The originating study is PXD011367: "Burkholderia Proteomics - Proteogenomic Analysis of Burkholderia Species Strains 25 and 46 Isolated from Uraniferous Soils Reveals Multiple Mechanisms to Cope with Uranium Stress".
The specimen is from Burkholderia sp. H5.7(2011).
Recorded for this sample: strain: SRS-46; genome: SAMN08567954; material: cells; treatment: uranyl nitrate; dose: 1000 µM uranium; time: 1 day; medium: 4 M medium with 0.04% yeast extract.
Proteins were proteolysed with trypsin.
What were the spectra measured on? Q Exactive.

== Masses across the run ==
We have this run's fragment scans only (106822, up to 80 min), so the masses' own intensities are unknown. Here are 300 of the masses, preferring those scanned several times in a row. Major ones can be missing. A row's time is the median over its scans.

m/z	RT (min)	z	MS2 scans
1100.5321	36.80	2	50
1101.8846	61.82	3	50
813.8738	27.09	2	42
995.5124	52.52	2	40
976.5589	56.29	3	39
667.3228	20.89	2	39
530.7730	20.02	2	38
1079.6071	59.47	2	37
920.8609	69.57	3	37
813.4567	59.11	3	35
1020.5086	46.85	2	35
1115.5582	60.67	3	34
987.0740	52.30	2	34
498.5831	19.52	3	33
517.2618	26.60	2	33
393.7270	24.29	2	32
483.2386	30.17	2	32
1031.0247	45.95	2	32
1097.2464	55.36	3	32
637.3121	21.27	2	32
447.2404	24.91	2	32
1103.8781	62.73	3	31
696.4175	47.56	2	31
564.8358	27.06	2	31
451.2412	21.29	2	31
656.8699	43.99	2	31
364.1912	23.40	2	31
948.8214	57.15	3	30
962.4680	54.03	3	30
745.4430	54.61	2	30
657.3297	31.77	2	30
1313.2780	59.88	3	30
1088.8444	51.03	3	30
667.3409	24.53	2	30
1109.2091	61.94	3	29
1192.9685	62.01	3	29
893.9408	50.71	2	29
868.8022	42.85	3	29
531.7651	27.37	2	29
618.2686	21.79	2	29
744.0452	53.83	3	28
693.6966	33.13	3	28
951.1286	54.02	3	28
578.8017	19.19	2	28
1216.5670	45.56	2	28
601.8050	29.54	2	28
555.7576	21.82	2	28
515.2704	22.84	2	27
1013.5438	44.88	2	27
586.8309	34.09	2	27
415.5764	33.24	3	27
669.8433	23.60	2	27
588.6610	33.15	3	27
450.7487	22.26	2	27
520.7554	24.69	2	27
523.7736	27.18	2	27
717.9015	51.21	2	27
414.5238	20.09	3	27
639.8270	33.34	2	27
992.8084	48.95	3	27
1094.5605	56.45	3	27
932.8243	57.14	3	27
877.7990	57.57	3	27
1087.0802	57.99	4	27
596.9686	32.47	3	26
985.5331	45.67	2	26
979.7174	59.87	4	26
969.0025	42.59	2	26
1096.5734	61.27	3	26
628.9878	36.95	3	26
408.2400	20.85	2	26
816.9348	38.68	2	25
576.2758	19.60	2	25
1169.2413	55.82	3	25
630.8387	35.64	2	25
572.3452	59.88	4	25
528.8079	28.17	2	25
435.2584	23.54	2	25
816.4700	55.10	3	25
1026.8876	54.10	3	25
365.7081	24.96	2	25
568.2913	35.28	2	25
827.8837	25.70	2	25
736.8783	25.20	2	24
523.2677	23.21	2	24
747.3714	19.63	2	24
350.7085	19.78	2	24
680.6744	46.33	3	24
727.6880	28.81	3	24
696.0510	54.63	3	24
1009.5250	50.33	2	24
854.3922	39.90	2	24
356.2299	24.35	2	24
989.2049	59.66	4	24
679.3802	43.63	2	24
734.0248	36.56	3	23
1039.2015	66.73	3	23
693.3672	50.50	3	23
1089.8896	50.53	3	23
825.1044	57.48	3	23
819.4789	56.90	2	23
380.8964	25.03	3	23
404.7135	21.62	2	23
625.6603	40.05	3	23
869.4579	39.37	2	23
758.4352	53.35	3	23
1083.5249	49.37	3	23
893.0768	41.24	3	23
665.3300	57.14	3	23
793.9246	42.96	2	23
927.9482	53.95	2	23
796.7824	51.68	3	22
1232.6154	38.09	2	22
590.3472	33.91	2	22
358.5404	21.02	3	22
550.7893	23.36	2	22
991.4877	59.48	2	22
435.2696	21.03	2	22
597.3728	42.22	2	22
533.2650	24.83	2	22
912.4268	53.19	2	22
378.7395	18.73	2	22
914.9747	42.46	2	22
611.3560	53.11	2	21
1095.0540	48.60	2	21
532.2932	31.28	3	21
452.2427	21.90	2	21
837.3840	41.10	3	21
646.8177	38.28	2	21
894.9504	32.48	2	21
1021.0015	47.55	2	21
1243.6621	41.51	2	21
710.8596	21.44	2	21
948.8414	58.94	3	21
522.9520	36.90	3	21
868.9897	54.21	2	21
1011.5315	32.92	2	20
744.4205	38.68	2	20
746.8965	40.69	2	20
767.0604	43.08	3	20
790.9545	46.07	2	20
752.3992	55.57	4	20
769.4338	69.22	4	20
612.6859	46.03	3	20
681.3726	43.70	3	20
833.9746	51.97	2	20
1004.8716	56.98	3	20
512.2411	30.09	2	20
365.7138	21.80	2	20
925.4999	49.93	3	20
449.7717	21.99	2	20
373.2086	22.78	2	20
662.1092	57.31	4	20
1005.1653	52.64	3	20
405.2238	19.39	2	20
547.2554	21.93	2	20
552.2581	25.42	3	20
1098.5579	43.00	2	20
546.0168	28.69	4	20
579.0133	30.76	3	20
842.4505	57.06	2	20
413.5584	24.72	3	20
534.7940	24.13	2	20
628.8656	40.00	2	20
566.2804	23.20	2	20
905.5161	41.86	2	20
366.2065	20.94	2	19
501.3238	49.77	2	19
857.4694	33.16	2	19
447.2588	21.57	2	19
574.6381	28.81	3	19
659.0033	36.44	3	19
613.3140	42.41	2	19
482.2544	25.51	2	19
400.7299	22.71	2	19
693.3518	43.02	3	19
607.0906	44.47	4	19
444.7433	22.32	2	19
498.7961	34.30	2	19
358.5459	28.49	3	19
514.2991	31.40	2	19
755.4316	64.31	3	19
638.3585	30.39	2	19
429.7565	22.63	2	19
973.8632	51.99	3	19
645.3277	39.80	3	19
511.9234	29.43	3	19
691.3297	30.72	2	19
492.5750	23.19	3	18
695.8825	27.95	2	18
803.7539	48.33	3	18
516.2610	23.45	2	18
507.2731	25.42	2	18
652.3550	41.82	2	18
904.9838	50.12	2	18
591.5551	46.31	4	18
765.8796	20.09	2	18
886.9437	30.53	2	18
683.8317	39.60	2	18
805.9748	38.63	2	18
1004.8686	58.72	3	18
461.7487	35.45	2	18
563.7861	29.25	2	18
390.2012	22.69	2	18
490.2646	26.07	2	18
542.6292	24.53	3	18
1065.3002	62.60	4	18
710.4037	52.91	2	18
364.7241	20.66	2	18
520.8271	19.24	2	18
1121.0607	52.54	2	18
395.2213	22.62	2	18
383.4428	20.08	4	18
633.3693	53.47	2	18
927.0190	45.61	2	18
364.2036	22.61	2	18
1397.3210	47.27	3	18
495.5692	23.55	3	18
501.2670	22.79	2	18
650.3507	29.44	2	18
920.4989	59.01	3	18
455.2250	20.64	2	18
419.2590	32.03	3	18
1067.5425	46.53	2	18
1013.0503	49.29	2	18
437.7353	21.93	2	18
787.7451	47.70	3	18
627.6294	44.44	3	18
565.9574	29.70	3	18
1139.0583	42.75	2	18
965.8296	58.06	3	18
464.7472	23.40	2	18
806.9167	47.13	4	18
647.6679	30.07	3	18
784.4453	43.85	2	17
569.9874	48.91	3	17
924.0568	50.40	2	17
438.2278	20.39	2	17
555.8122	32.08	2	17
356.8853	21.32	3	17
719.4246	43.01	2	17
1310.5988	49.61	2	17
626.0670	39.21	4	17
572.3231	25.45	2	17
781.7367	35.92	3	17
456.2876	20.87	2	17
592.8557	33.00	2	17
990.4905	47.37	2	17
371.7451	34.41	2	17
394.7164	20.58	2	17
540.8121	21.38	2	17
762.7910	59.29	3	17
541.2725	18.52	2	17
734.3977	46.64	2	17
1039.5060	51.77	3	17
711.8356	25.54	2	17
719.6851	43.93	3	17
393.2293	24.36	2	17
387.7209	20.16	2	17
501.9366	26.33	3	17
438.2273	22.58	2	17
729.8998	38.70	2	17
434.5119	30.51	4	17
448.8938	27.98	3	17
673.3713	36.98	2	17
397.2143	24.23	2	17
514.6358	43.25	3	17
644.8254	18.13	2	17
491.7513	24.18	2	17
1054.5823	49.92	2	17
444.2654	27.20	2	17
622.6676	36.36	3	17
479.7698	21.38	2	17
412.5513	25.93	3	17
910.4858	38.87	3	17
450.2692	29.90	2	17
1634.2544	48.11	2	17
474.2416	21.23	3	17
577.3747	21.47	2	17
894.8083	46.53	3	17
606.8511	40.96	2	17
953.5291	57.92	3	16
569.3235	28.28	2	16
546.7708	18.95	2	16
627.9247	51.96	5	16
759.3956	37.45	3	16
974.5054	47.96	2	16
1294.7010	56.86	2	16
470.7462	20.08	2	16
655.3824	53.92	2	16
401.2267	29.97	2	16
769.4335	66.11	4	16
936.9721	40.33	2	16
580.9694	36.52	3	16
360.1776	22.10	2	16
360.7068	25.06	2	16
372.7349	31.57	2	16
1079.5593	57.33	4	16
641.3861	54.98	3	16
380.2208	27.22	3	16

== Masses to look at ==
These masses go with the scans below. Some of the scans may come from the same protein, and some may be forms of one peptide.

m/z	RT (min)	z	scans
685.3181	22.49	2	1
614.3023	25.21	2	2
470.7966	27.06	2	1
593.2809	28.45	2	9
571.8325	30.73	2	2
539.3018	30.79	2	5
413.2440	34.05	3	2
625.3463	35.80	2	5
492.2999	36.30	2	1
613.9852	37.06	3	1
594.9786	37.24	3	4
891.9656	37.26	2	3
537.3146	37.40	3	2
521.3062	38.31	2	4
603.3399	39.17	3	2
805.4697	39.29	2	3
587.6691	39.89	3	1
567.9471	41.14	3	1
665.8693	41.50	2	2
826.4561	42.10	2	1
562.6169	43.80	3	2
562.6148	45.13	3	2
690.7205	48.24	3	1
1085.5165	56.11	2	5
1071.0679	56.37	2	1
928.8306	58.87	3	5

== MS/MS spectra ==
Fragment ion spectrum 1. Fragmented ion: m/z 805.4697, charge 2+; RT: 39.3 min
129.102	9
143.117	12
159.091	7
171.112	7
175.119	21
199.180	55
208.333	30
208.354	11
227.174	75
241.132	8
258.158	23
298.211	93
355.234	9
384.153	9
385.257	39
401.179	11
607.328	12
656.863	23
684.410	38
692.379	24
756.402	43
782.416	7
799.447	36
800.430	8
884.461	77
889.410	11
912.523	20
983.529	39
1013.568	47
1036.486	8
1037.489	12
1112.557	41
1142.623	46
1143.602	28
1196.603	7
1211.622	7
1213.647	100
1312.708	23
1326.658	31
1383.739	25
Assignments:
y1 +R: 175.119
y3 +PL: 385.257
y6 +NGK: 684.410
y7 +D: 799.447
y8 +I: 912.523
y9 +T: 1013.568
y10 +E: 1142.623
y11 +A: 1213.647
y11^2+: 607.328
y12 +V: 1312.708
y12^2+: 656.863
y13 +A: 1383.739
y13^2+: 692.379
b2 +LL: 227.174
b3 +A: 298.211
y7-17: 782.416
a2: 199.180
internal AV-28: 143.117
internal AV: 171.112
internal LAVA: 355.234
Suggested sequence: LLAVAETIDNGKPLR - very high, 99%

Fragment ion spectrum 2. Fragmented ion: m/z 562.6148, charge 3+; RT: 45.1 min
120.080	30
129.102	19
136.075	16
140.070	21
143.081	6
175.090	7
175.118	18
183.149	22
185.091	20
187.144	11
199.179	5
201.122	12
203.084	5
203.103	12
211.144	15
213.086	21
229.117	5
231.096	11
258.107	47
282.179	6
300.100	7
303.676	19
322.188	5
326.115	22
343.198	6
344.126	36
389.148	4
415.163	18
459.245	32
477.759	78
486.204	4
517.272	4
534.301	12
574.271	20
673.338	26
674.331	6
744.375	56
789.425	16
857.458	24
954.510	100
Assignments:
y1 +R: 175.118
y2 +F: 322.188
y3 +H: 459.245
y4 +D: 574.271
y5 +V: 673.338
y6 +A: 744.375
y7 +L: 857.458
y8 +P: 954.510
y8^2+: 477.759
y9^2+ +L: 534.301
b2 +ET: 231.096
b2-18: 213.086
b3-18: 344.126
b4-18: 415.163
b5-18: 486.204
a2: 203.103
internal AA: 143.081
internal MA-28: 175.090
internal LP-28: 183.149
internal DL-28: 201.122
internal MA: 203.084
internal LP: 211.144
internal DL: 229.117
internal AAD: 258.107
internal PLA: 282.179
internal MAAD: 389.148
Imm-F: 120.080
Suggested sequence: ETMAADLPLAVDHFR - very high, 99%

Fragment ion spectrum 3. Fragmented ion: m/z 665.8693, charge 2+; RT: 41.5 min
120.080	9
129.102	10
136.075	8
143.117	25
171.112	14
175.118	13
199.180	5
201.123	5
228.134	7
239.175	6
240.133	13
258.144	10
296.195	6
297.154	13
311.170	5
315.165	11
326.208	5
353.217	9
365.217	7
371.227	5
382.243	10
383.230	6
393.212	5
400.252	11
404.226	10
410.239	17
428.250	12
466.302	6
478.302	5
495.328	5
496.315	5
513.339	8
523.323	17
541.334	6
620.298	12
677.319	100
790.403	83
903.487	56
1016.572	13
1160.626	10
Assignments:
y1 +R: 175.118
y3 +TQ: 404.226
y5 +SE: 620.298
y6 +G: 677.319
y7 +I: 790.403
y8 +L: 903.487
y9 +L: 1016.572
y11 +GS: 1160.626
b2 +GL: 171.112
b3 +G: 228.134
b4 +S: 315.165
b5 +L: 428.250
b6 +L: 541.334
b4-18: 297.154
b5-18: 410.239
b6-18: 523.323
a2: 143.117
a5: 400.252
a6: 513.339
internal SL: 201.123
internal LGS-18: 240.133
internal LGS: 258.144
internal LGSL: 371.227
Suggested sequence: GLGSLLIGSETQR - very high, 99%

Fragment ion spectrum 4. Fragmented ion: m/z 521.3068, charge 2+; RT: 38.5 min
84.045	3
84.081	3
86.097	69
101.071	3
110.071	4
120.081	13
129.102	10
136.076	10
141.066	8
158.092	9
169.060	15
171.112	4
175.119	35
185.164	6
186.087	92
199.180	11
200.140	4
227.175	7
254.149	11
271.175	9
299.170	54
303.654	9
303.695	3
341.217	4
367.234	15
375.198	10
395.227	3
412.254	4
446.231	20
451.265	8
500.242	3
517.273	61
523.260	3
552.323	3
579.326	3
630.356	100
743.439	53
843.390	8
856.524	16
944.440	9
Assignments:
y1 +R: 175.119
y3 +AE: 375.198
y4 +A: 446.231
y5 +A: 517.273
y6 +L: 630.356
y7 +L: 743.439
y8 +L: 856.524
b2 +AN: 186.087
b3 +L: 299.170
b4 +L: 412.254
y5-17: 500.242
b2-17: 169.060
b4-17: 395.227
a2: 158.092
a3: 271.175
internal LL-28: 199.180
internal LL: 227.175
internal NLL: 341.217
Imm-E-18: 84.045
Imm-L/I: 86.097
Suggested sequence: ANLLLAAAER - very high, 99%

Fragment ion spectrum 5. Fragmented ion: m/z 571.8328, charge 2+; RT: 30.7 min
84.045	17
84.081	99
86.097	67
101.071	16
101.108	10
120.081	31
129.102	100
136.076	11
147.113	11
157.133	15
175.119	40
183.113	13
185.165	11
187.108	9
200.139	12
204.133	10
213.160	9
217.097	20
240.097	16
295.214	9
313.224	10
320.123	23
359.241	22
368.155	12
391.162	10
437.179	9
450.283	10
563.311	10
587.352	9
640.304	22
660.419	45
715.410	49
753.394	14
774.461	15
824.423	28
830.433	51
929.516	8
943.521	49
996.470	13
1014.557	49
Assignments:
y1 +R: 175.119
y3 +LA: 359.241
y5 +ID: 587.352
y7 +GA: 715.410
y8 +D: 830.433
y9 +I: 943.521
y10 +A: 1014.557
b2 +KA: 200.139
b3 +I: 313.224
b2-17: 183.113
b3-18: 295.214
a1: 101.108
precursor-17^2+: 563.311
Imm-K-17: 84.081
Imm-L/I: 86.097
Suggested sequence: KAIDGAIDLAR - very high, 99%

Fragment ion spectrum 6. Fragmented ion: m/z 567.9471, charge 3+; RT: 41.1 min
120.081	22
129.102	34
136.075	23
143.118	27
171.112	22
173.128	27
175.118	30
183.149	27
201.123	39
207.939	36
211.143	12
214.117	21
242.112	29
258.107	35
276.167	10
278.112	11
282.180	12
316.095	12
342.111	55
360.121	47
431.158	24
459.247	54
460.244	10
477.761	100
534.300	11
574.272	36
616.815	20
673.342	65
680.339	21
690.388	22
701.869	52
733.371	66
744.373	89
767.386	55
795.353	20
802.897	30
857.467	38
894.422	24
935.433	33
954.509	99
Compared with scan 2, the neutral mass is about 16.00 Da heavier. Shared peaks include that scan's y3, y4, y5, y6, y7, y8, y8^2+ and y9^2+.
Assignments:
y1 +R: 175.118
y3 +HF: 459.247
y4 +D: 574.272
y5 +V: 673.342
y6 +A: 744.373
y7 +L: 857.467
y8 +P: 954.509
y8^2+: 477.761
y9^2+ +L: 534.300
b3-18: 360.121
b4-18: 431.158
internal AV-28: 143.118
internal AV: 171.112
internal LP-28: 183.149
internal LP: 211.143
internal AAD: 258.107
internal PLA: 282.180
Imm-F: 120.081
Suggested sequence: ETM(+15.99)AADLPLAVDHFR - very high, 99%

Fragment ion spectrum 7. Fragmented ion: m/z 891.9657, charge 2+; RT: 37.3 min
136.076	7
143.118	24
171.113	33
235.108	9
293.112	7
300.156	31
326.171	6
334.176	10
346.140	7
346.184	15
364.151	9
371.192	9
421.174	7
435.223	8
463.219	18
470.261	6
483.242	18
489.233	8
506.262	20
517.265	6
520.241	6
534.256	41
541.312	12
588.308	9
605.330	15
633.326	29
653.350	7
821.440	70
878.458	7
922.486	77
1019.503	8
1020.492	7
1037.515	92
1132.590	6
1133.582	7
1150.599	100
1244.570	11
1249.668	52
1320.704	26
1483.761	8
Assignments:
y3 +GNR: 346.184
y4 +H: 483.242
y6 +GL: 653.350
y8 +PA: 821.440
y9 +T: 922.486
y10 +D: 1037.515
y11 +I: 1150.599
y12 +V: 1249.668
y13 +A: 1320.704
y14 +Y: 1483.761
b2 +GL: 171.113
b3 +E: 300.156
b4 +Y: 463.219
b5 +A: 534.256
b6 +V: 633.326
y10-18: 1019.503
y10-17: 1020.492
y11-18: 1132.590
y11-17: 1133.582
a2: 143.118
a4: 435.223
a5: 506.262
a6: 605.330
internal YA: 235.108
internal EY: 293.112
internal YAV: 334.176
internal EYA-18: 346.140
internal EYA: 364.151
Imm-Y: 136.076
Suggested sequence: GLEYAVIDTPAGLHGNR - very high, 99%

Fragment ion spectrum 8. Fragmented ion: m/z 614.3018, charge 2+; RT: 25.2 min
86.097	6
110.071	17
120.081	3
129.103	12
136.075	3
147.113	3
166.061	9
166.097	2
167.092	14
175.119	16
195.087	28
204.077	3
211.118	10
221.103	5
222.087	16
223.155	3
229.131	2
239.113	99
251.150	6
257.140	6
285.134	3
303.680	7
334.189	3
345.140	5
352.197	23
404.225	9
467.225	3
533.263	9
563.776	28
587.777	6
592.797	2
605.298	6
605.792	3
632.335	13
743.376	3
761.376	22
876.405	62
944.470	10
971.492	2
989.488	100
Assignments:
y1 +R: 175.119
y4 +SAA: 404.225
y5 +E: 533.263
y6 +V: 632.335
y7 +E: 761.376
y8 +D: 876.405
y9 +L: 989.488
y10^2+ +H: 563.776
b2 +TH: 239.113
b3 +L: 352.197
b4 +D: 467.225
y2-17: 229.131
b2-18: 221.103
b3-18: 334.189
a2: 211.118
precursor-18^2+: 605.298
precursor-17^2+: 605.792
internal HL-28: 223.155
internal HL: 251.150
Imm-L/I: 86.097
Imm-H: 110.071
Suggested sequence: THLDEVESAAR - very high, 99%

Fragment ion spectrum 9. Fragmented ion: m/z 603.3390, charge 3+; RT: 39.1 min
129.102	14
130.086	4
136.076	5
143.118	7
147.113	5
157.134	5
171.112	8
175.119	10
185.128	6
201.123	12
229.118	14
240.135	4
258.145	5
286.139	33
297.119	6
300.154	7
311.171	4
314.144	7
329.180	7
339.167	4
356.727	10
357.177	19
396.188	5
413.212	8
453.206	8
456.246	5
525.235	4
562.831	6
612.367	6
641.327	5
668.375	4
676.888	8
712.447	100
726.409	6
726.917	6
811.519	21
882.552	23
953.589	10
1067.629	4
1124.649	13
Assignments:
y1 +R: 175.119
y6: 712.447
y6^2+: 356.727
y7 +V: 811.519
y8 +A: 882.552
y9 +A: 953.589
y10 +N: 1067.629
y11 +G: 1124.649
y11^2+: 562.831
y12^2+ +V: 612.367
y13^2+ +E: 676.888
b3 +GDL: 286.139
b4 +A: 357.177
b5 +V: 456.246
y13-17^2+: 668.375
b4-18: 339.167
a3: 258.145
a4: 329.180
internal AV-28: 143.118
internal LA-28: 157.134
internal AV: 171.112
internal LA: 185.128
internal DL-28: 201.123
internal DL: 229.118
internal DLA: 300.154
internal GNAA: 314.144
Suggested sequence: GDLAVEVGNAAVPALQKR - very high, 99%

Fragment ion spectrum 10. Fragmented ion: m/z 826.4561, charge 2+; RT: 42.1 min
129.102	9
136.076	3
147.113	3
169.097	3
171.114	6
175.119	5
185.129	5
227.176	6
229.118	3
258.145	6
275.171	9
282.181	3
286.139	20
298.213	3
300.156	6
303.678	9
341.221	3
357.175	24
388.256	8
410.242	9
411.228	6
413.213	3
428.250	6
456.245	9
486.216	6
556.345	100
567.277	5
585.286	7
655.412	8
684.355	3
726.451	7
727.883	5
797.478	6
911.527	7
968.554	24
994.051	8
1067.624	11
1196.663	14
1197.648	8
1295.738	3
Compared with scan 9, the neutral mass is about 156.10 Da lighter. Recurring here: scan 9's b3, b4 and b5. Moved by the same mass: scan 9's y6 to 556.345 (y5 here), y7 to 655.412 (y6 here), y8 to 726.451 (y7 here), y9 to 797.478 (y8 here), y10 to 911.527 (y9 here).
Assignments:
y1 +K: 147.113
y2 +Q: 275.171
y3 +L: 388.256
y5 +PA: 556.345
y6 +V: 655.412
y7 +A: 726.451
y8 +A: 797.478
y9 +N: 911.527
y10 +G: 968.554
y11 +V: 1067.624
y12 +E: 1196.663
y13 +V: 1295.738
b3 +GDL: 286.139
b4 +A: 357.175
b5 +V: 456.245
b6 +E: 585.286
b7 +V: 684.355
y1-18: 129.102
b6-18: 567.277
a3: 258.145
a5: 428.250
internal PA: 169.097
internal AV: 171.114
internal LA: 185.129
internal DL: 229.118
internal PAL: 282.181
internal DLA: 300.156
internal PALQ: 410.242
Suggested sequence: GDLAVEVGNAAVPALQK - very high, 99%

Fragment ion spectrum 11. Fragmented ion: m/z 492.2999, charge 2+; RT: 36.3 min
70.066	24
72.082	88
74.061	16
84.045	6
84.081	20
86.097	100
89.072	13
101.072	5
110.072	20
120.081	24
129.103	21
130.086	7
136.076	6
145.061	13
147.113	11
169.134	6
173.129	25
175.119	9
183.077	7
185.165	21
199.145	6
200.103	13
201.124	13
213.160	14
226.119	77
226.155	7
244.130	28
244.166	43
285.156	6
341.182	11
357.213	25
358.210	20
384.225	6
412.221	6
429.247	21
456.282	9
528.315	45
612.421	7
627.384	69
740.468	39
Assignments:
y1 +K: 147.113
y2 +P: 244.166
y3 +N: 358.210
y4 +A: 429.247
y5 +V: 528.315
y6 +V: 627.384
y7 +I: 740.468
b1 +(+43.01)-T: 145.061
b2 +V: 244.130
b3 +I: 357.213
b4 +V: 456.282
y1-18: 129.103
y1-17: 130.086
y2-18: 226.155
y3-17: 341.182
y4-17: 412.221
b2-18: 226.119
internal VI-28: 185.165
internal VV: 199.145
internal VI: 213.160
internal VAN: 285.156
internal VVAN: 384.225
Imm-P: 70.066
Imm-V: 72.082
Imm-T: 74.061
Imm-K-17: 84.081
Imm-L/I: 86.097
Suggested sequence: (+43.01)-TVIVVANPK - high, 90%

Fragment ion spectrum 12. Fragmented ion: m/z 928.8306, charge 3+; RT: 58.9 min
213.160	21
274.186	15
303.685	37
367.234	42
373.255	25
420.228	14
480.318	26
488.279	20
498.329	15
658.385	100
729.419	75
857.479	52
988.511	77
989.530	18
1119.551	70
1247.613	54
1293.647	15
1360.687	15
Assignments:
y2 +VR: 274.186
y3 +V: 373.255
y4 +D: 488.279
y6 +GL: 658.385
y7 +A: 729.419
y8 +Q: 857.479
y9 +M: 988.511
y10 +M: 1119.551
y11 +Q: 1247.613
y12 +L: 1360.687
b2 +IV: 213.160
b5 +ATI: 498.329
b4-18: 367.234
b5-18: 480.318
b14-18: 1293.647
Suggested sequence: IVATIGPASSSPETLLQMMQAGLDVVR - high, 90%

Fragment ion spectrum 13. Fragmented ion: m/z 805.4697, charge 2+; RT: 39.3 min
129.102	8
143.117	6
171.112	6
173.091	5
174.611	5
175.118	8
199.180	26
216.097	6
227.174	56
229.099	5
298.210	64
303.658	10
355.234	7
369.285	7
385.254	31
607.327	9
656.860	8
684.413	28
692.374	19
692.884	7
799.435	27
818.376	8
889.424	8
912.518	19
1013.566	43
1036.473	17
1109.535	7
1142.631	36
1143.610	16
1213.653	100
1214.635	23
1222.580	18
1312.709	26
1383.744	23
Same precursor as scan 1 and at about the same time. The peaks in common include scan 1's y8, y9, y11, y11^2+, y12, y12^2+, y13 and y13^2+.
Assignments:
y1 +R: 175.118
y3 +PL: 385.254
y6 +NGK: 684.413
y7 +D: 799.435
y8 +I: 912.518
y9 +T: 1013.566
y11 +AE: 1213.653
y11^2+: 607.327
y12 +V: 1312.709
y12^2+: 656.860
y13 +A: 1383.744
y13^2+: 692.374
b2 +LL: 227.174
b3 +A: 298.210
a2: 199.180
internal AV-28: 143.117
internal AV: 171.112
internal LAVA: 355.234
Suggested sequence: LLAVAETIDNGKPLR - very high, 99%

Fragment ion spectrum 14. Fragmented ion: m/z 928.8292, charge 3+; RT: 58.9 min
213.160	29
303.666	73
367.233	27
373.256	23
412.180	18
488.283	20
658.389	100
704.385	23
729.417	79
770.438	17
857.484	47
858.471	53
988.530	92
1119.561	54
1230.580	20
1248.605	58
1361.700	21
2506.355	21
The same precursor as scan 12 and at about the same time. Recurring here: that scan's b2, y3, y4, y6, y7, y8, y9 and y10.
Assignments:
y3 +VVR: 373.256
y4 +D: 488.283
y6 +GL: 658.389
y7 +A: 729.417
y8 +Q: 857.484
y9 +M: 988.530
y10 +M: 1119.561
b2 +IV: 213.160
b4-18: 367.233
Suggested sequence: IVATIGPASSSPETLLQMMQAGLDVVR - high, 90%

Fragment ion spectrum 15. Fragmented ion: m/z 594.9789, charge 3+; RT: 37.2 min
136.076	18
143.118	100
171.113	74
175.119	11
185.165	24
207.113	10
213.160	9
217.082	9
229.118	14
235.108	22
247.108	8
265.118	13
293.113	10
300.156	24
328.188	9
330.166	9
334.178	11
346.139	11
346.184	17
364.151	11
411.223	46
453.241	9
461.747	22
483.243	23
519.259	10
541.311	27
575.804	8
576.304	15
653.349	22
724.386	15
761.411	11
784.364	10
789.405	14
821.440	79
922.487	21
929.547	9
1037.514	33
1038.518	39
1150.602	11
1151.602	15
Same neutral mass as scan 7, in a different charge state and at about the same time. Recurring here: that scan's b3, y3, y4, y6, y8, y9, y10 and y11.
Assignments:
y1 +R: 175.119
y3 +GN: 346.184
y4 +H: 483.243
y6 +GL: 653.349
y7 +A: 724.386
y8 +P: 821.440
y8^2+: 411.223
y9 +T: 922.487
y9^2+: 461.747
y10 +D: 1037.514
y10^2+: 519.259
y11 +I: 1150.602
y11^2+: 575.804
b2 +GL: 171.113
b3 +E: 300.156
a2: 143.118
internal VI-28: 185.165
internal YA-28: 207.113
internal VI: 213.160
internal DT: 217.082
internal ID: 229.118
internal YA: 235.108
internal EY-28: 265.118
internal EY: 293.113
internal VID: 328.188
internal IDT: 330.166
internal YAV: 334.178
internal EYA-18: 346.139
internal EYA: 364.151
Imm-Y: 136.076
y10 iso1: 1038.518
y11 iso1: 1151.602
Suggested sequence: GLEYAVIDTPAGLHGNR - very high, 99%

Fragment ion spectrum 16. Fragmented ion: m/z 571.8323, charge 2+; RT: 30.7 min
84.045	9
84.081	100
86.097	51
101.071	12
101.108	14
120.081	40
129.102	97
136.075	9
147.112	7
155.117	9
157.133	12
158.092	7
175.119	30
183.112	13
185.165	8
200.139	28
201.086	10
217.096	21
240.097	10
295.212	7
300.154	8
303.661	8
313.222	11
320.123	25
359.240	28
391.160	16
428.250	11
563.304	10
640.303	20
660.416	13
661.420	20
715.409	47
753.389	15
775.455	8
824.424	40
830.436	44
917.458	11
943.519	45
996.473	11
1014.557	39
The same precursor as scan 5 and at about the same time. The peaks in common include that scan's b2, b3, y1, y3, y7, y8, y9 and y10.
Assignments:
y1 +R: 175.119
y3 +LA: 359.240
y7: 715.409
y8 +D: 830.436
y9 +I: 943.519
y10 +A: 1014.557
b2 +KA: 200.139
b3 +I: 313.222
b4 +D: 428.250
y1-17: 158.092
b2-17: 183.112
b3-18: 295.212
a1: 101.108
internal AID: 300.154
Imm-K-17: 84.081
Imm-L/I: 86.097
Suggested sequence: KAIDGAIDLAR - very high, 99%

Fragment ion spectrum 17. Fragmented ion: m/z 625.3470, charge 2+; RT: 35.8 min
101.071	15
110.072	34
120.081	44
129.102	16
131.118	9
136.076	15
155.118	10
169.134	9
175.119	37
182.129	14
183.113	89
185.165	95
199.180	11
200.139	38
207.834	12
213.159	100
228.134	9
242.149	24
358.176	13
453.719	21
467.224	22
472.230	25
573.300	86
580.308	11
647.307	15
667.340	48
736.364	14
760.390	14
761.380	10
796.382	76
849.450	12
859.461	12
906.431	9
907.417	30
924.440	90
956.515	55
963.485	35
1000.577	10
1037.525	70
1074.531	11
Assignments:
y1 +R: 175.119
y3 +YE: 467.224
y4 +I: 580.308
y5 +S: 667.340
y6 +E: 796.382
y7 +Q: 924.440
y8 +I: 1037.525
b2 +VL: 213.159
y7-18: 906.431
y7-17: 907.417
y7-18^2+: 453.719
a2: 185.165
internal IQ: 242.149
Imm-Q: 101.071
Imm-Y: 136.076
Suggested sequence: VLIQESIYER - very high, 99%
Likely co-fragmented peptide: QVFAYATHPVLSGGAAER (3+), giving b2 228.134, y7 647.307, y8 760.390, y9 859.461, y10 956.515

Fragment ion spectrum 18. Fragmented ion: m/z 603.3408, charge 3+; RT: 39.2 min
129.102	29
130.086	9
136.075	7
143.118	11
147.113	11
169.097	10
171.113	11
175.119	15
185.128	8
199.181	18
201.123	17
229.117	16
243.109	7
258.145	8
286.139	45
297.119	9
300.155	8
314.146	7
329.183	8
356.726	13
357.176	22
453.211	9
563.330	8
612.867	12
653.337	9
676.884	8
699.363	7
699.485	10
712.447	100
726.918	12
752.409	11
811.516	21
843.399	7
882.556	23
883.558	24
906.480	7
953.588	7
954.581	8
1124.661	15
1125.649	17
Same precursor as scan 9 and at about the same time. Shared peaks include that scan's y1, y6, y6^2+, y7, y8, y9, y11 and y13^2+.
Assignments:
y1 +R: 175.119
y6: 712.447
y6^2+: 356.726
y7 +V: 811.516
y8 +A: 882.556
y9 +A: 953.588
y11 +GN: 1124.661
y13^2+ +EV: 676.884
b3 +GDL: 286.139
b4 +A: 357.176
a3: 258.145
a4: 329.183
internal AV-28: 143.118
internal PA: 169.097
internal AV: 171.113
internal LA: 185.128
internal DL-28: 201.123
internal DL: 229.117
internal GNA: 243.109
internal DLA: 300.155
internal GNAA: 314.146
y8 iso1: 883.558
Suggested sequence: GDLAVEVGNAAVPALQKR - very high, 99%

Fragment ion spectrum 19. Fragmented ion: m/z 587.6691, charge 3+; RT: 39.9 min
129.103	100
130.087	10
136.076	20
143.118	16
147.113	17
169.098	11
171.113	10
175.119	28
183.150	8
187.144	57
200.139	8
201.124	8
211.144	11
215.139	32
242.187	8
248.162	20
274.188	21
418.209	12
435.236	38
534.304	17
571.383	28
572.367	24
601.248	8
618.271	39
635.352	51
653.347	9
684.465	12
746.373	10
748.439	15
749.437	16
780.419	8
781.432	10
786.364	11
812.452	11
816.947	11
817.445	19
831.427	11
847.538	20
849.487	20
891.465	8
Assignments:
y1 +R: 175.119
y3 +PY: 435.236
y4 +V: 534.304
y5 +T: 635.352
y6 +L: 748.439
y7 +T: 849.487
b2 +TL: 215.139
b8: 812.452
y3-17: 418.209
a2: 187.144
Imm-Y: 136.076
y6 iso1: 749.437
Suggested sequence: TLLKPGDSVTLTVPYR via the M+1 peak - very high, 99%

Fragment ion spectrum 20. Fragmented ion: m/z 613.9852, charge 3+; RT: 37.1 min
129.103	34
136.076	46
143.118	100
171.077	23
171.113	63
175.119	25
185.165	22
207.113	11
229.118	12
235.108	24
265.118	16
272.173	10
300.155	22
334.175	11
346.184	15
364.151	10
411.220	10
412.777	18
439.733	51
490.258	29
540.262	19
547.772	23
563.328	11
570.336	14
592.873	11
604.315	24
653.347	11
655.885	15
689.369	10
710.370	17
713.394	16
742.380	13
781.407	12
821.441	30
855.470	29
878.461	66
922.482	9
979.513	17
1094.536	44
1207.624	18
Against scan 7, this peptide measures about 57.02 Da heavier. Recurring here: scan 7's b2, b3 and y3. Shifted by that mass: scan 7's y4 to 540.262, y6 to 710.370, y8 to 878.461, y9 to 979.513, y10 to 1094.536.
Assignments:
y1 +R: 175.119
y3 +GN: 346.184
y4 +H(+57.02): 540.262
y5 +L: 653.347
y6 +G: 710.370
y7 +A: 781.407
y8 +P: 878.461
y8^2+: 439.733
y9 +T: 979.513
y9^2+: 490.258
y10 +D: 1094.536
y10^2+: 547.772
y11 +I: 1207.624
y11^2+: 604.315
y13^2+ +AV: 689.369
b2 +GL: 171.113
b3 +E: 300.155
a2: 143.118
internal YA-28: 207.113
internal ID: 229.118
internal YA: 235.108
internal YAV: 334.175
internal EYA: 364.151
Imm-Y: 136.076
Suggested sequence: GLEYAVIDTPAGLH(+57.02)GNR - moderate, 75%

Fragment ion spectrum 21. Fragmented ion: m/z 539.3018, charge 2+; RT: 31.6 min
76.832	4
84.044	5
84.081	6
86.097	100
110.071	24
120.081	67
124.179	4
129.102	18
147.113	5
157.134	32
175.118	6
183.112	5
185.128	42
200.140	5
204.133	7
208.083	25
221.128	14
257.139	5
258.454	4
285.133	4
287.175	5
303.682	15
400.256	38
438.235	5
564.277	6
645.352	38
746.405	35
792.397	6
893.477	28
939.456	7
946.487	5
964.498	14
Assignments:
y1 +K: 147.113
y2 +G: 204.133
y4 +PV: 400.256
y7 +GST: 645.352
y8 +T: 746.405
y9 +F: 893.477
y10 +A: 964.498
b2 +IA: 185.128
y1-18: 129.102
y9-18^2+: 438.235
y10-18: 946.487
a2: 157.134
Imm-K-17: 84.081
Imm-L/I: 86.097
Imm-F: 120.081
Suggested sequence: IAFTGSTPVGK - very high, 99%

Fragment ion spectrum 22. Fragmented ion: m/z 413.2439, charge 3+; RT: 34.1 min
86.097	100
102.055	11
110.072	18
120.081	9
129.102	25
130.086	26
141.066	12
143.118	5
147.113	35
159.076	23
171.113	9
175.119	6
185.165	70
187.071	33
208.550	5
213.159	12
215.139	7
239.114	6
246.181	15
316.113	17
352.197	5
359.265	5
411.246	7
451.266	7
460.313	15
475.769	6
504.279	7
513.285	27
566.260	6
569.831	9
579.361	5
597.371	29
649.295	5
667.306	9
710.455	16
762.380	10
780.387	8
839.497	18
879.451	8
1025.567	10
Assignments: no assignments
Suggested sequence: unassigned

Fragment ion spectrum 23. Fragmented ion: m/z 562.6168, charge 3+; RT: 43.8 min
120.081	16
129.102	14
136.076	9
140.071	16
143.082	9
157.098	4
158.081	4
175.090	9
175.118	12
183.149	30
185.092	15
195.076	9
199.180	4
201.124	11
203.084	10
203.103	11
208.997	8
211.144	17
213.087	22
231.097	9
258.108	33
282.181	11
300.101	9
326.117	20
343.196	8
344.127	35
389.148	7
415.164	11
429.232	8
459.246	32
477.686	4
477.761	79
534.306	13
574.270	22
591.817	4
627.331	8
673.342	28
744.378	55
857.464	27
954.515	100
The same precursor as scan 2. Shared peaks include scan 2's y3, y4, y5, y6, y7, y8, y8^2+ and y9^2+.
Assignments:
y1 +R: 175.118
y3 +HF: 459.246
y4 +D: 574.270
y5 +V: 673.342
y6 +A: 744.378
y7 +L: 857.464
y7^2+: 429.232
y8 +P: 954.515
y8^2+: 477.761
y9^2+ +L: 534.306
y10^2+ +D: 591.817
y11^2+ +A: 627.331
b2 +ET: 231.097
b2-18: 213.087
b3-18: 344.127
b4-18: 415.164
a2: 203.103
internal AA: 143.082
internal MA-28: 175.090
internal LP-28: 183.149
internal MA: 203.084
internal LP: 211.144
internal AAD: 258.108
internal PLA: 282.181
internal MAAD: 389.148
Imm-F: 120.081
Suggested sequence: ETMAADLPLAVDHFR - very high, 99%

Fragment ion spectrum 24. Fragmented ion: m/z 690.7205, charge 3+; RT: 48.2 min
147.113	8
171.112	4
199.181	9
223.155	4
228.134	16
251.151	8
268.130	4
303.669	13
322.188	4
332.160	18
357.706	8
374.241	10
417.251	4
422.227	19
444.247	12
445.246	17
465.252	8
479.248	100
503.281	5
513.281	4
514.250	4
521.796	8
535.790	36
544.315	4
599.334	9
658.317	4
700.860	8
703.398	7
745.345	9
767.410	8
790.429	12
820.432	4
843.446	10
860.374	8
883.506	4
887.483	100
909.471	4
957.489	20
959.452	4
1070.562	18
Assignments:
y1 +K: 147.113
y4 +LGG: 374.241
y5 +E: 503.281
y7 +TV: 703.398
y8 +S: 790.429
y9 +P: 887.483
y9^2+: 444.247
b2 +HI: 251.151
b9: 957.489
b9^2+: 479.248
b10 +L: 1070.562
b10^2+: 535.790
a2: 223.155
internal LG: 171.112
internal LGG: 228.134
internal PSTVE: 514.250
Suggested sequence: HILRAAADSLIPSTVELGGK and a sodium ion in place of a proton (+21.982 Da), position not fixed by the fragments - low, 40%

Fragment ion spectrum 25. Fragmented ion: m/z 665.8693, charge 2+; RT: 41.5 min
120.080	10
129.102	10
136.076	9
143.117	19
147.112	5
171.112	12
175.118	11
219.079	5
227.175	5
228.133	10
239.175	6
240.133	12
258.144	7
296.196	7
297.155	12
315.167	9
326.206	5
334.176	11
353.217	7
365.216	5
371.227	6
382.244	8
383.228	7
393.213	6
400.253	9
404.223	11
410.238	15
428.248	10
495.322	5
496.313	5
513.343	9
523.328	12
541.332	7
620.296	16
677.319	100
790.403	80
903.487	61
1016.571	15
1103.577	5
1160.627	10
The same precursor as scan 3 and at about the same time. The peaks in common include scan 3's y1, y3, y5, y6, y7, y8, y9 and y11.
Assignments:
y1 +R: 175.118
y3 +TQ: 404.223
y5 +SE: 620.296
y6 +G: 677.319
y7 +I: 790.403
y8 +L: 903.487
y9 +L: 1016.571
y11 +GS: 1160.627
b2 +GL: 171.112
b3 +G: 228.133
b4 +S: 315.167
b5 +L: 428.248
b6 +L: 541.332
b4-18: 297.155
b5-18: 410.238
a2: 143.117
a5: 400.253
internal LL: 227.175
internal LGS-18: 240.133
internal LGS: 258.144
internal LGSL: 371.227
Suggested sequence: GLGSLLIGSETQR - very high, 99%

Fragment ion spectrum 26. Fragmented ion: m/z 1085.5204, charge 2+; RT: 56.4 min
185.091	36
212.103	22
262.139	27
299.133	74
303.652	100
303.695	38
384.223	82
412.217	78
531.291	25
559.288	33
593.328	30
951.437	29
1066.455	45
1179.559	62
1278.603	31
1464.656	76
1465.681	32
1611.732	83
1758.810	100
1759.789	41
Assignments:
y2 +DK: 262.139
y5 +AFL: 593.328
y8 +QDD: 951.437
y9 +D: 1066.455
y10 +L: 1179.559
y11 +V: 1278.603
y13 +AD: 1464.656
y14 +F: 1611.732
y15 +F: 1758.810
b2 +SP: 185.091
b3 +N: 299.133
b4 +I: 412.217
b5 +F: 559.288
a4: 384.223
a5: 531.291
internal PN: 212.103
Suggested sequence: SPNIFFADVLDQDDAFLDK - very high, 99%

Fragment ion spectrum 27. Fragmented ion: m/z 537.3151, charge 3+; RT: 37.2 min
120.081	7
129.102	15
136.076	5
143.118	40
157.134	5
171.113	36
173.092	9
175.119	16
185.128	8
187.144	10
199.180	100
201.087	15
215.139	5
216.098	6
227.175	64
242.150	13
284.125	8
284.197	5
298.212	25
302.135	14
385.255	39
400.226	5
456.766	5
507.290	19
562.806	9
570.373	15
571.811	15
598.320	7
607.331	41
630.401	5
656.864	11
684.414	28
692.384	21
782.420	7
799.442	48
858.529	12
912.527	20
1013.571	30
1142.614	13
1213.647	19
Same neutral mass as scan 1, in a different charge state, but 2 min earlier. Shared peaks include scan 1's y7, y8, y9, y10, y11, y11^2+, y12^2+ and y13^2+.
Assignments:
y1 +R: 175.119
y3 +PL: 385.255
y5 +GK: 570.373
y6 +N: 684.414
y7 +D: 799.442
y7^2+: 400.226
y8 +I: 912.527
y8^2+: 456.766
y9 +T: 1013.571
y9^2+: 507.290
y10 +E: 1142.614
y10^2+: 571.811
y11 +A: 1213.647
y11^2+: 607.331
y12^2+ +V: 656.864
y13^2+ +A: 692.384
b2 +LL: 227.175
b3 +A: 298.212
y7-17: 782.420
y10-18^2+: 562.806
y11-18^2+: 598.320
a2: 199.180
internal AV-28: 143.118
internal LA-28: 157.134
internal AV: 171.113
internal AE-28: 173.092
internal LA: 185.128
internal TI-28: 187.144
internal AE: 201.087
internal TI: 215.139
internal AVA: 242.150
internal AET-18: 284.125
internal LAV: 284.197
internal AET: 302.135
Suggested sequence: LLAVAETIDNGKPLR - very high, 99%

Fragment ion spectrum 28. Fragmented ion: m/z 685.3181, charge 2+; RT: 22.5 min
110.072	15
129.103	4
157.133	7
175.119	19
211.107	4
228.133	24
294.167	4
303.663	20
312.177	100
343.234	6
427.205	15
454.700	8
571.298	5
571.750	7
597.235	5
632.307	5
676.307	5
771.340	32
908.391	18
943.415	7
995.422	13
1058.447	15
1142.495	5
Assignments:
y1 +R: 175.119
y2 +H: 312.177
y3 +D: 427.205
y7: 771.340
y8 +H: 908.391
y8^2+: 454.700
y9 +S: 995.422
y10 +F: 1142.495
y10^2+: 571.750
b2 +LN: 228.133
b9: 943.415
b10 +D: 1058.447
y2-18: 294.167
b2-17: 211.107
precursor-18^2+: 676.307
Imm-H: 110.072
Suggested sequence: LNFSHGTADDHR - very high, 99%

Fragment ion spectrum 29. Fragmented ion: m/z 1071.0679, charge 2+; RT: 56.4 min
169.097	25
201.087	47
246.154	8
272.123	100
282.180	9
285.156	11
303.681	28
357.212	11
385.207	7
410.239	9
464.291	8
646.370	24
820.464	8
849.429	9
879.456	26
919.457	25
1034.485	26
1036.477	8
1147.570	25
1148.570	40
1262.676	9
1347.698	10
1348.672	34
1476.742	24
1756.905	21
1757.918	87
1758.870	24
Assignments:
y2 +AR: 246.154
y6: 646.370
y9 +ASD: 919.457
y10 +D: 1034.485
y11 +L: 1147.570
y13 +SI: 1347.698
y17: 1756.905
b2 +AE: 201.087
b3 +A: 272.123
b4 +I: 385.207
a4: 357.212
internal PA: 169.097
internal AIP: 282.180
internal PALQ: 410.239
Suggested sequence: AEAIPALQSILDASDGIMVAR - high, 90%

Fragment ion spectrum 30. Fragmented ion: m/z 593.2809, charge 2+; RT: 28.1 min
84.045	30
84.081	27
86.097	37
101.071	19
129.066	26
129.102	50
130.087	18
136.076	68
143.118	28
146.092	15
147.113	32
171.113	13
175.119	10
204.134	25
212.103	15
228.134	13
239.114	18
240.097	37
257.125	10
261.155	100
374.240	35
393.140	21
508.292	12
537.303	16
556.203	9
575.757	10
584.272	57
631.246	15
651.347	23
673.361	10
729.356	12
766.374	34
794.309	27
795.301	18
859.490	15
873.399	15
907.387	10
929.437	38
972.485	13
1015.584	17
Assignments:
y1 +K: 147.113
y2 +G: 204.134
y3 +G: 261.155
y4 +I: 374.240
y5 +Y: 537.303
y6 +N: 651.347
y7 +D: 766.374
y8 +Y: 929.437
b2 +QQ: 257.125
y1-18: 129.102
y1-17: 130.087
b2-18: 239.114
b2-17: 240.097
b5-18: 631.246
b6-18: 794.309
b6-17: 795.301
b7-18: 907.387
a1: 101.071
precursor-18^2+: 584.272
internal IG-28: 143.118
internal IG: 171.113
internal IGG: 228.134
internal YDN: 393.140
internal YDNY: 556.203
Imm-Q-17: 84.045
Imm-K-17: 84.081
Imm-L/I: 86.097
Imm-Y: 136.076
Suggested sequence: QQYDNYIGGK - very high, 99%

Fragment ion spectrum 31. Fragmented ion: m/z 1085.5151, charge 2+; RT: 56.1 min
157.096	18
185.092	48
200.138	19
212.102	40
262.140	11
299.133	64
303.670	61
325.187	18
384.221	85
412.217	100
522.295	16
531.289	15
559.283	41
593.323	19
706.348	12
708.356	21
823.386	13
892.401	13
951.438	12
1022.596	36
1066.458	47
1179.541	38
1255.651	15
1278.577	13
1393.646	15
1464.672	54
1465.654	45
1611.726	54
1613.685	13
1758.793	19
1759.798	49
The same precursor as scan 26 and at about the same time. Recurring here: that scan's y2, y5, y8, y9, y10, y13, y14 and y15.
Assignments:
y2 +DK: 262.140
y4 +FL: 522.295
y5 +A: 593.323
y6 +D: 708.356
y7 +D: 823.386
y8 +Q: 951.438
y9 +D: 1066.458
y10 +L: 1179.541
y12 +DV: 1393.646
y13 +A: 1464.672
y14 +F: 1611.726
y15 +F: 1758.793
b2 +SP: 185.092
b3 +N: 299.133
b4 +I: 412.217
b5 +F: 559.283
b6 +F: 706.348
b8 +AD: 892.401
a2: 157.096
a4: 384.221
a5: 531.289
internal PN: 212.102
internal PNI: 325.187
Suggested sequence: SPNIFFADVLDQDDAFLDK - very high, 99%

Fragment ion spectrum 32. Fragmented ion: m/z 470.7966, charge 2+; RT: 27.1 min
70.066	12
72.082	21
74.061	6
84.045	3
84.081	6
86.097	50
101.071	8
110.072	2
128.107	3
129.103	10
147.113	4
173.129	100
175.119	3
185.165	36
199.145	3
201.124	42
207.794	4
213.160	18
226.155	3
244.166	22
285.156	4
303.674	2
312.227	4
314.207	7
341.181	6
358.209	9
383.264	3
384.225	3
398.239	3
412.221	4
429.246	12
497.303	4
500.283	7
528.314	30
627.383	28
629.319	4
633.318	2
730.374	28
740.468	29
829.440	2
Compared with scan 11, this peptide measures about 43.01 Da lighter. Recurring here: that scan's y1, y2, y3, y4, y5, y6 and y7. Moved by the same mass: scan 11's b2 to 201.124, b3 to 314.207.
Assignments:
y1 +K: 147.113
y2 +P: 244.166
y3 +N: 358.209
y4 +A: 429.246
y5 +V: 528.314
y6 +V: 627.383
y7 +I: 740.468
b2 +TV: 201.124
b3 +I: 314.207
y1-18: 129.103
y2-18: 226.155
y3-17: 341.181
y4-17: 412.221
a1: 74.061
a2: 173.129
internal VI-28: 185.165
internal VV: 199.145
internal VI: 213.160
internal VAN: 285.156
internal VIV: 312.227
internal IVVA: 383.264
internal VVAN: 384.225
Imm-P: 70.066
Imm-V: 72.082
Imm-K-17: 84.081
Imm-L/I: 86.097
Suggested sequence: TVIVVANPK - very high, 99%

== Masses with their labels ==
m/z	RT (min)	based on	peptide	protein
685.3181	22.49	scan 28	LNFSHGTADDHR	Pyruvate kinase (A0A103R2B9)
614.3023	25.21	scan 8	THLDEVESAAR	Universal stress protein UspA (A0A1R1JEY4)
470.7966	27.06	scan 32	TVIVVANPK	Cobyrinic acid a,c-diamide synthase (A0A1B4PU80)
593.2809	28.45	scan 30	QQYDNYIGGK	Aldehyde dehydrogenase (A0A0J5WWD6)
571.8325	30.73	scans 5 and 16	KAIDGAIDLAR	Universal stress protein UspA (A0A1R1JEY4)
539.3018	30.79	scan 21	IAFTGSTPVGK	Aldehyde dehydrogenase (A0A0J5WWD6)
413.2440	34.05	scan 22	unknown	-
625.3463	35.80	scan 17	VLIQESIYER	a variant or close relative of Aldehyde dehydrogenase (A0A0J5WWD6)
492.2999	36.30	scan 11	(+43.01)-TVIVVANPK	Cobyrinic acid a,c-diamide synthase (A0A1B4PU80)
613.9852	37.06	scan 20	GLEYAVIDTPAGLH(+57.02)GNR (uncertain)	Cobyrinic acid a,c-diamide synthase (A0A1B4PU80), if the peptide is right
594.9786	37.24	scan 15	GLEYAVIDTPAGLHGNR	Cobyrinic acid a,c-diamide synthase (A0A1B4PU80)
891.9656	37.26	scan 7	GLEYAVIDTPAGLHGNR	Cobyrinic acid a,c-diamide synthase (A0A1B4PU80)
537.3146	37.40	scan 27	LLAVAETIDNGKPLR	Aldehyde dehydrogenase (A0A0J5WWD6)
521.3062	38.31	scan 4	ANLLLAAAER	Aldehyde dehydrogenase (A0A0J5WWD6)
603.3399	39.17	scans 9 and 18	GDLAVEVGNAAVPALQKR	Pyruvate kinase (A0A103R2B9)
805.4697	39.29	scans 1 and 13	LLAVAETIDNGKPLR	Aldehyde dehydrogenase (A0A0J5WWD6)
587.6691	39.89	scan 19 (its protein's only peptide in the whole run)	TLLKPGDSVTLTVPYR via the M+1 peak	Uncharacterized protein (A0ABD4E3P7) (rests on one peptide)
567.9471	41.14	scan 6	ETM(+15.99)AADLPLAVDHFR	Aldehyde dehydrogenase (A0A0J5WWD6)
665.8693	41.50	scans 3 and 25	GLGSLLIGSETQR	Universal stress protein UspA (A0A1R1JEY4)
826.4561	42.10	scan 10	GDLAVEVGNAAVPALQK	Pyruvate kinase (A0A103R2B9)
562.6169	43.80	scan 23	ETMAADLPLAVDHFR	Aldehyde dehydrogenase (A0A0J5WWD6)
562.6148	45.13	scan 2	ETMAADLPLAVDHFR	Aldehyde dehydrogenase (A0A0J5WWD6)
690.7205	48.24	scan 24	HILRAAADSLIPSTVELGGK with a sodium ion in place of a proton (+21.982 Da); the site is not settled (only a guess)	Aldehyde dehydrogenase (A0A0J5WWD6), if the peptide is right
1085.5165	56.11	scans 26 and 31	SPNIFFADVLDQDDAFLDK	Aldehyde dehydrogenase (A0A0J5WWD6)
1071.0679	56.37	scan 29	AEAIPALQSILDASDGIMVAR	Pyruvate kinase (A0A103R2B9)
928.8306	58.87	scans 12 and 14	IVATIGPASSSPETLLQMMQAGLDVVR	a variant or close relative of Pyruvate kinase (A0A103R2B9)

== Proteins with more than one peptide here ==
- Scans 1, 2, 4, 6, 13, 17, 21, 23, 26, 27, 30 and 31: 7 peptides of Aldehyde dehydrogenase (VL15_19315, A0A0J5WWD6, Burkholderia cepacia) or of its close relatives. Scan 24 may belong here too.
- Scans 3, 5, 8, 16 and 25: 3 peptides of Universal stress protein UspA (BW685_09010, A0A1R1JEY4, Burkholderia ubonensis). These scans cover residues 17-27, 68-78 and 119-131 of its 144 residues.
- Scans 7, 11, 15 and 32: 2 peptides of Cobyrinic acid a,c-diamide synthase (WT26_16640, A0A1B4PU80, Burkholderia cepacia). These scans cover residues 2-10 and 74-90 of its 213 residues. Scan 20 may belong here too.
- Scans 9, 10, 12, 14, 18, 28 and 29: 5 peptides of Pyruvate kinase (BW685_10745, A0A103R2B9, Burkholderia ubonensis) or of its close relatives.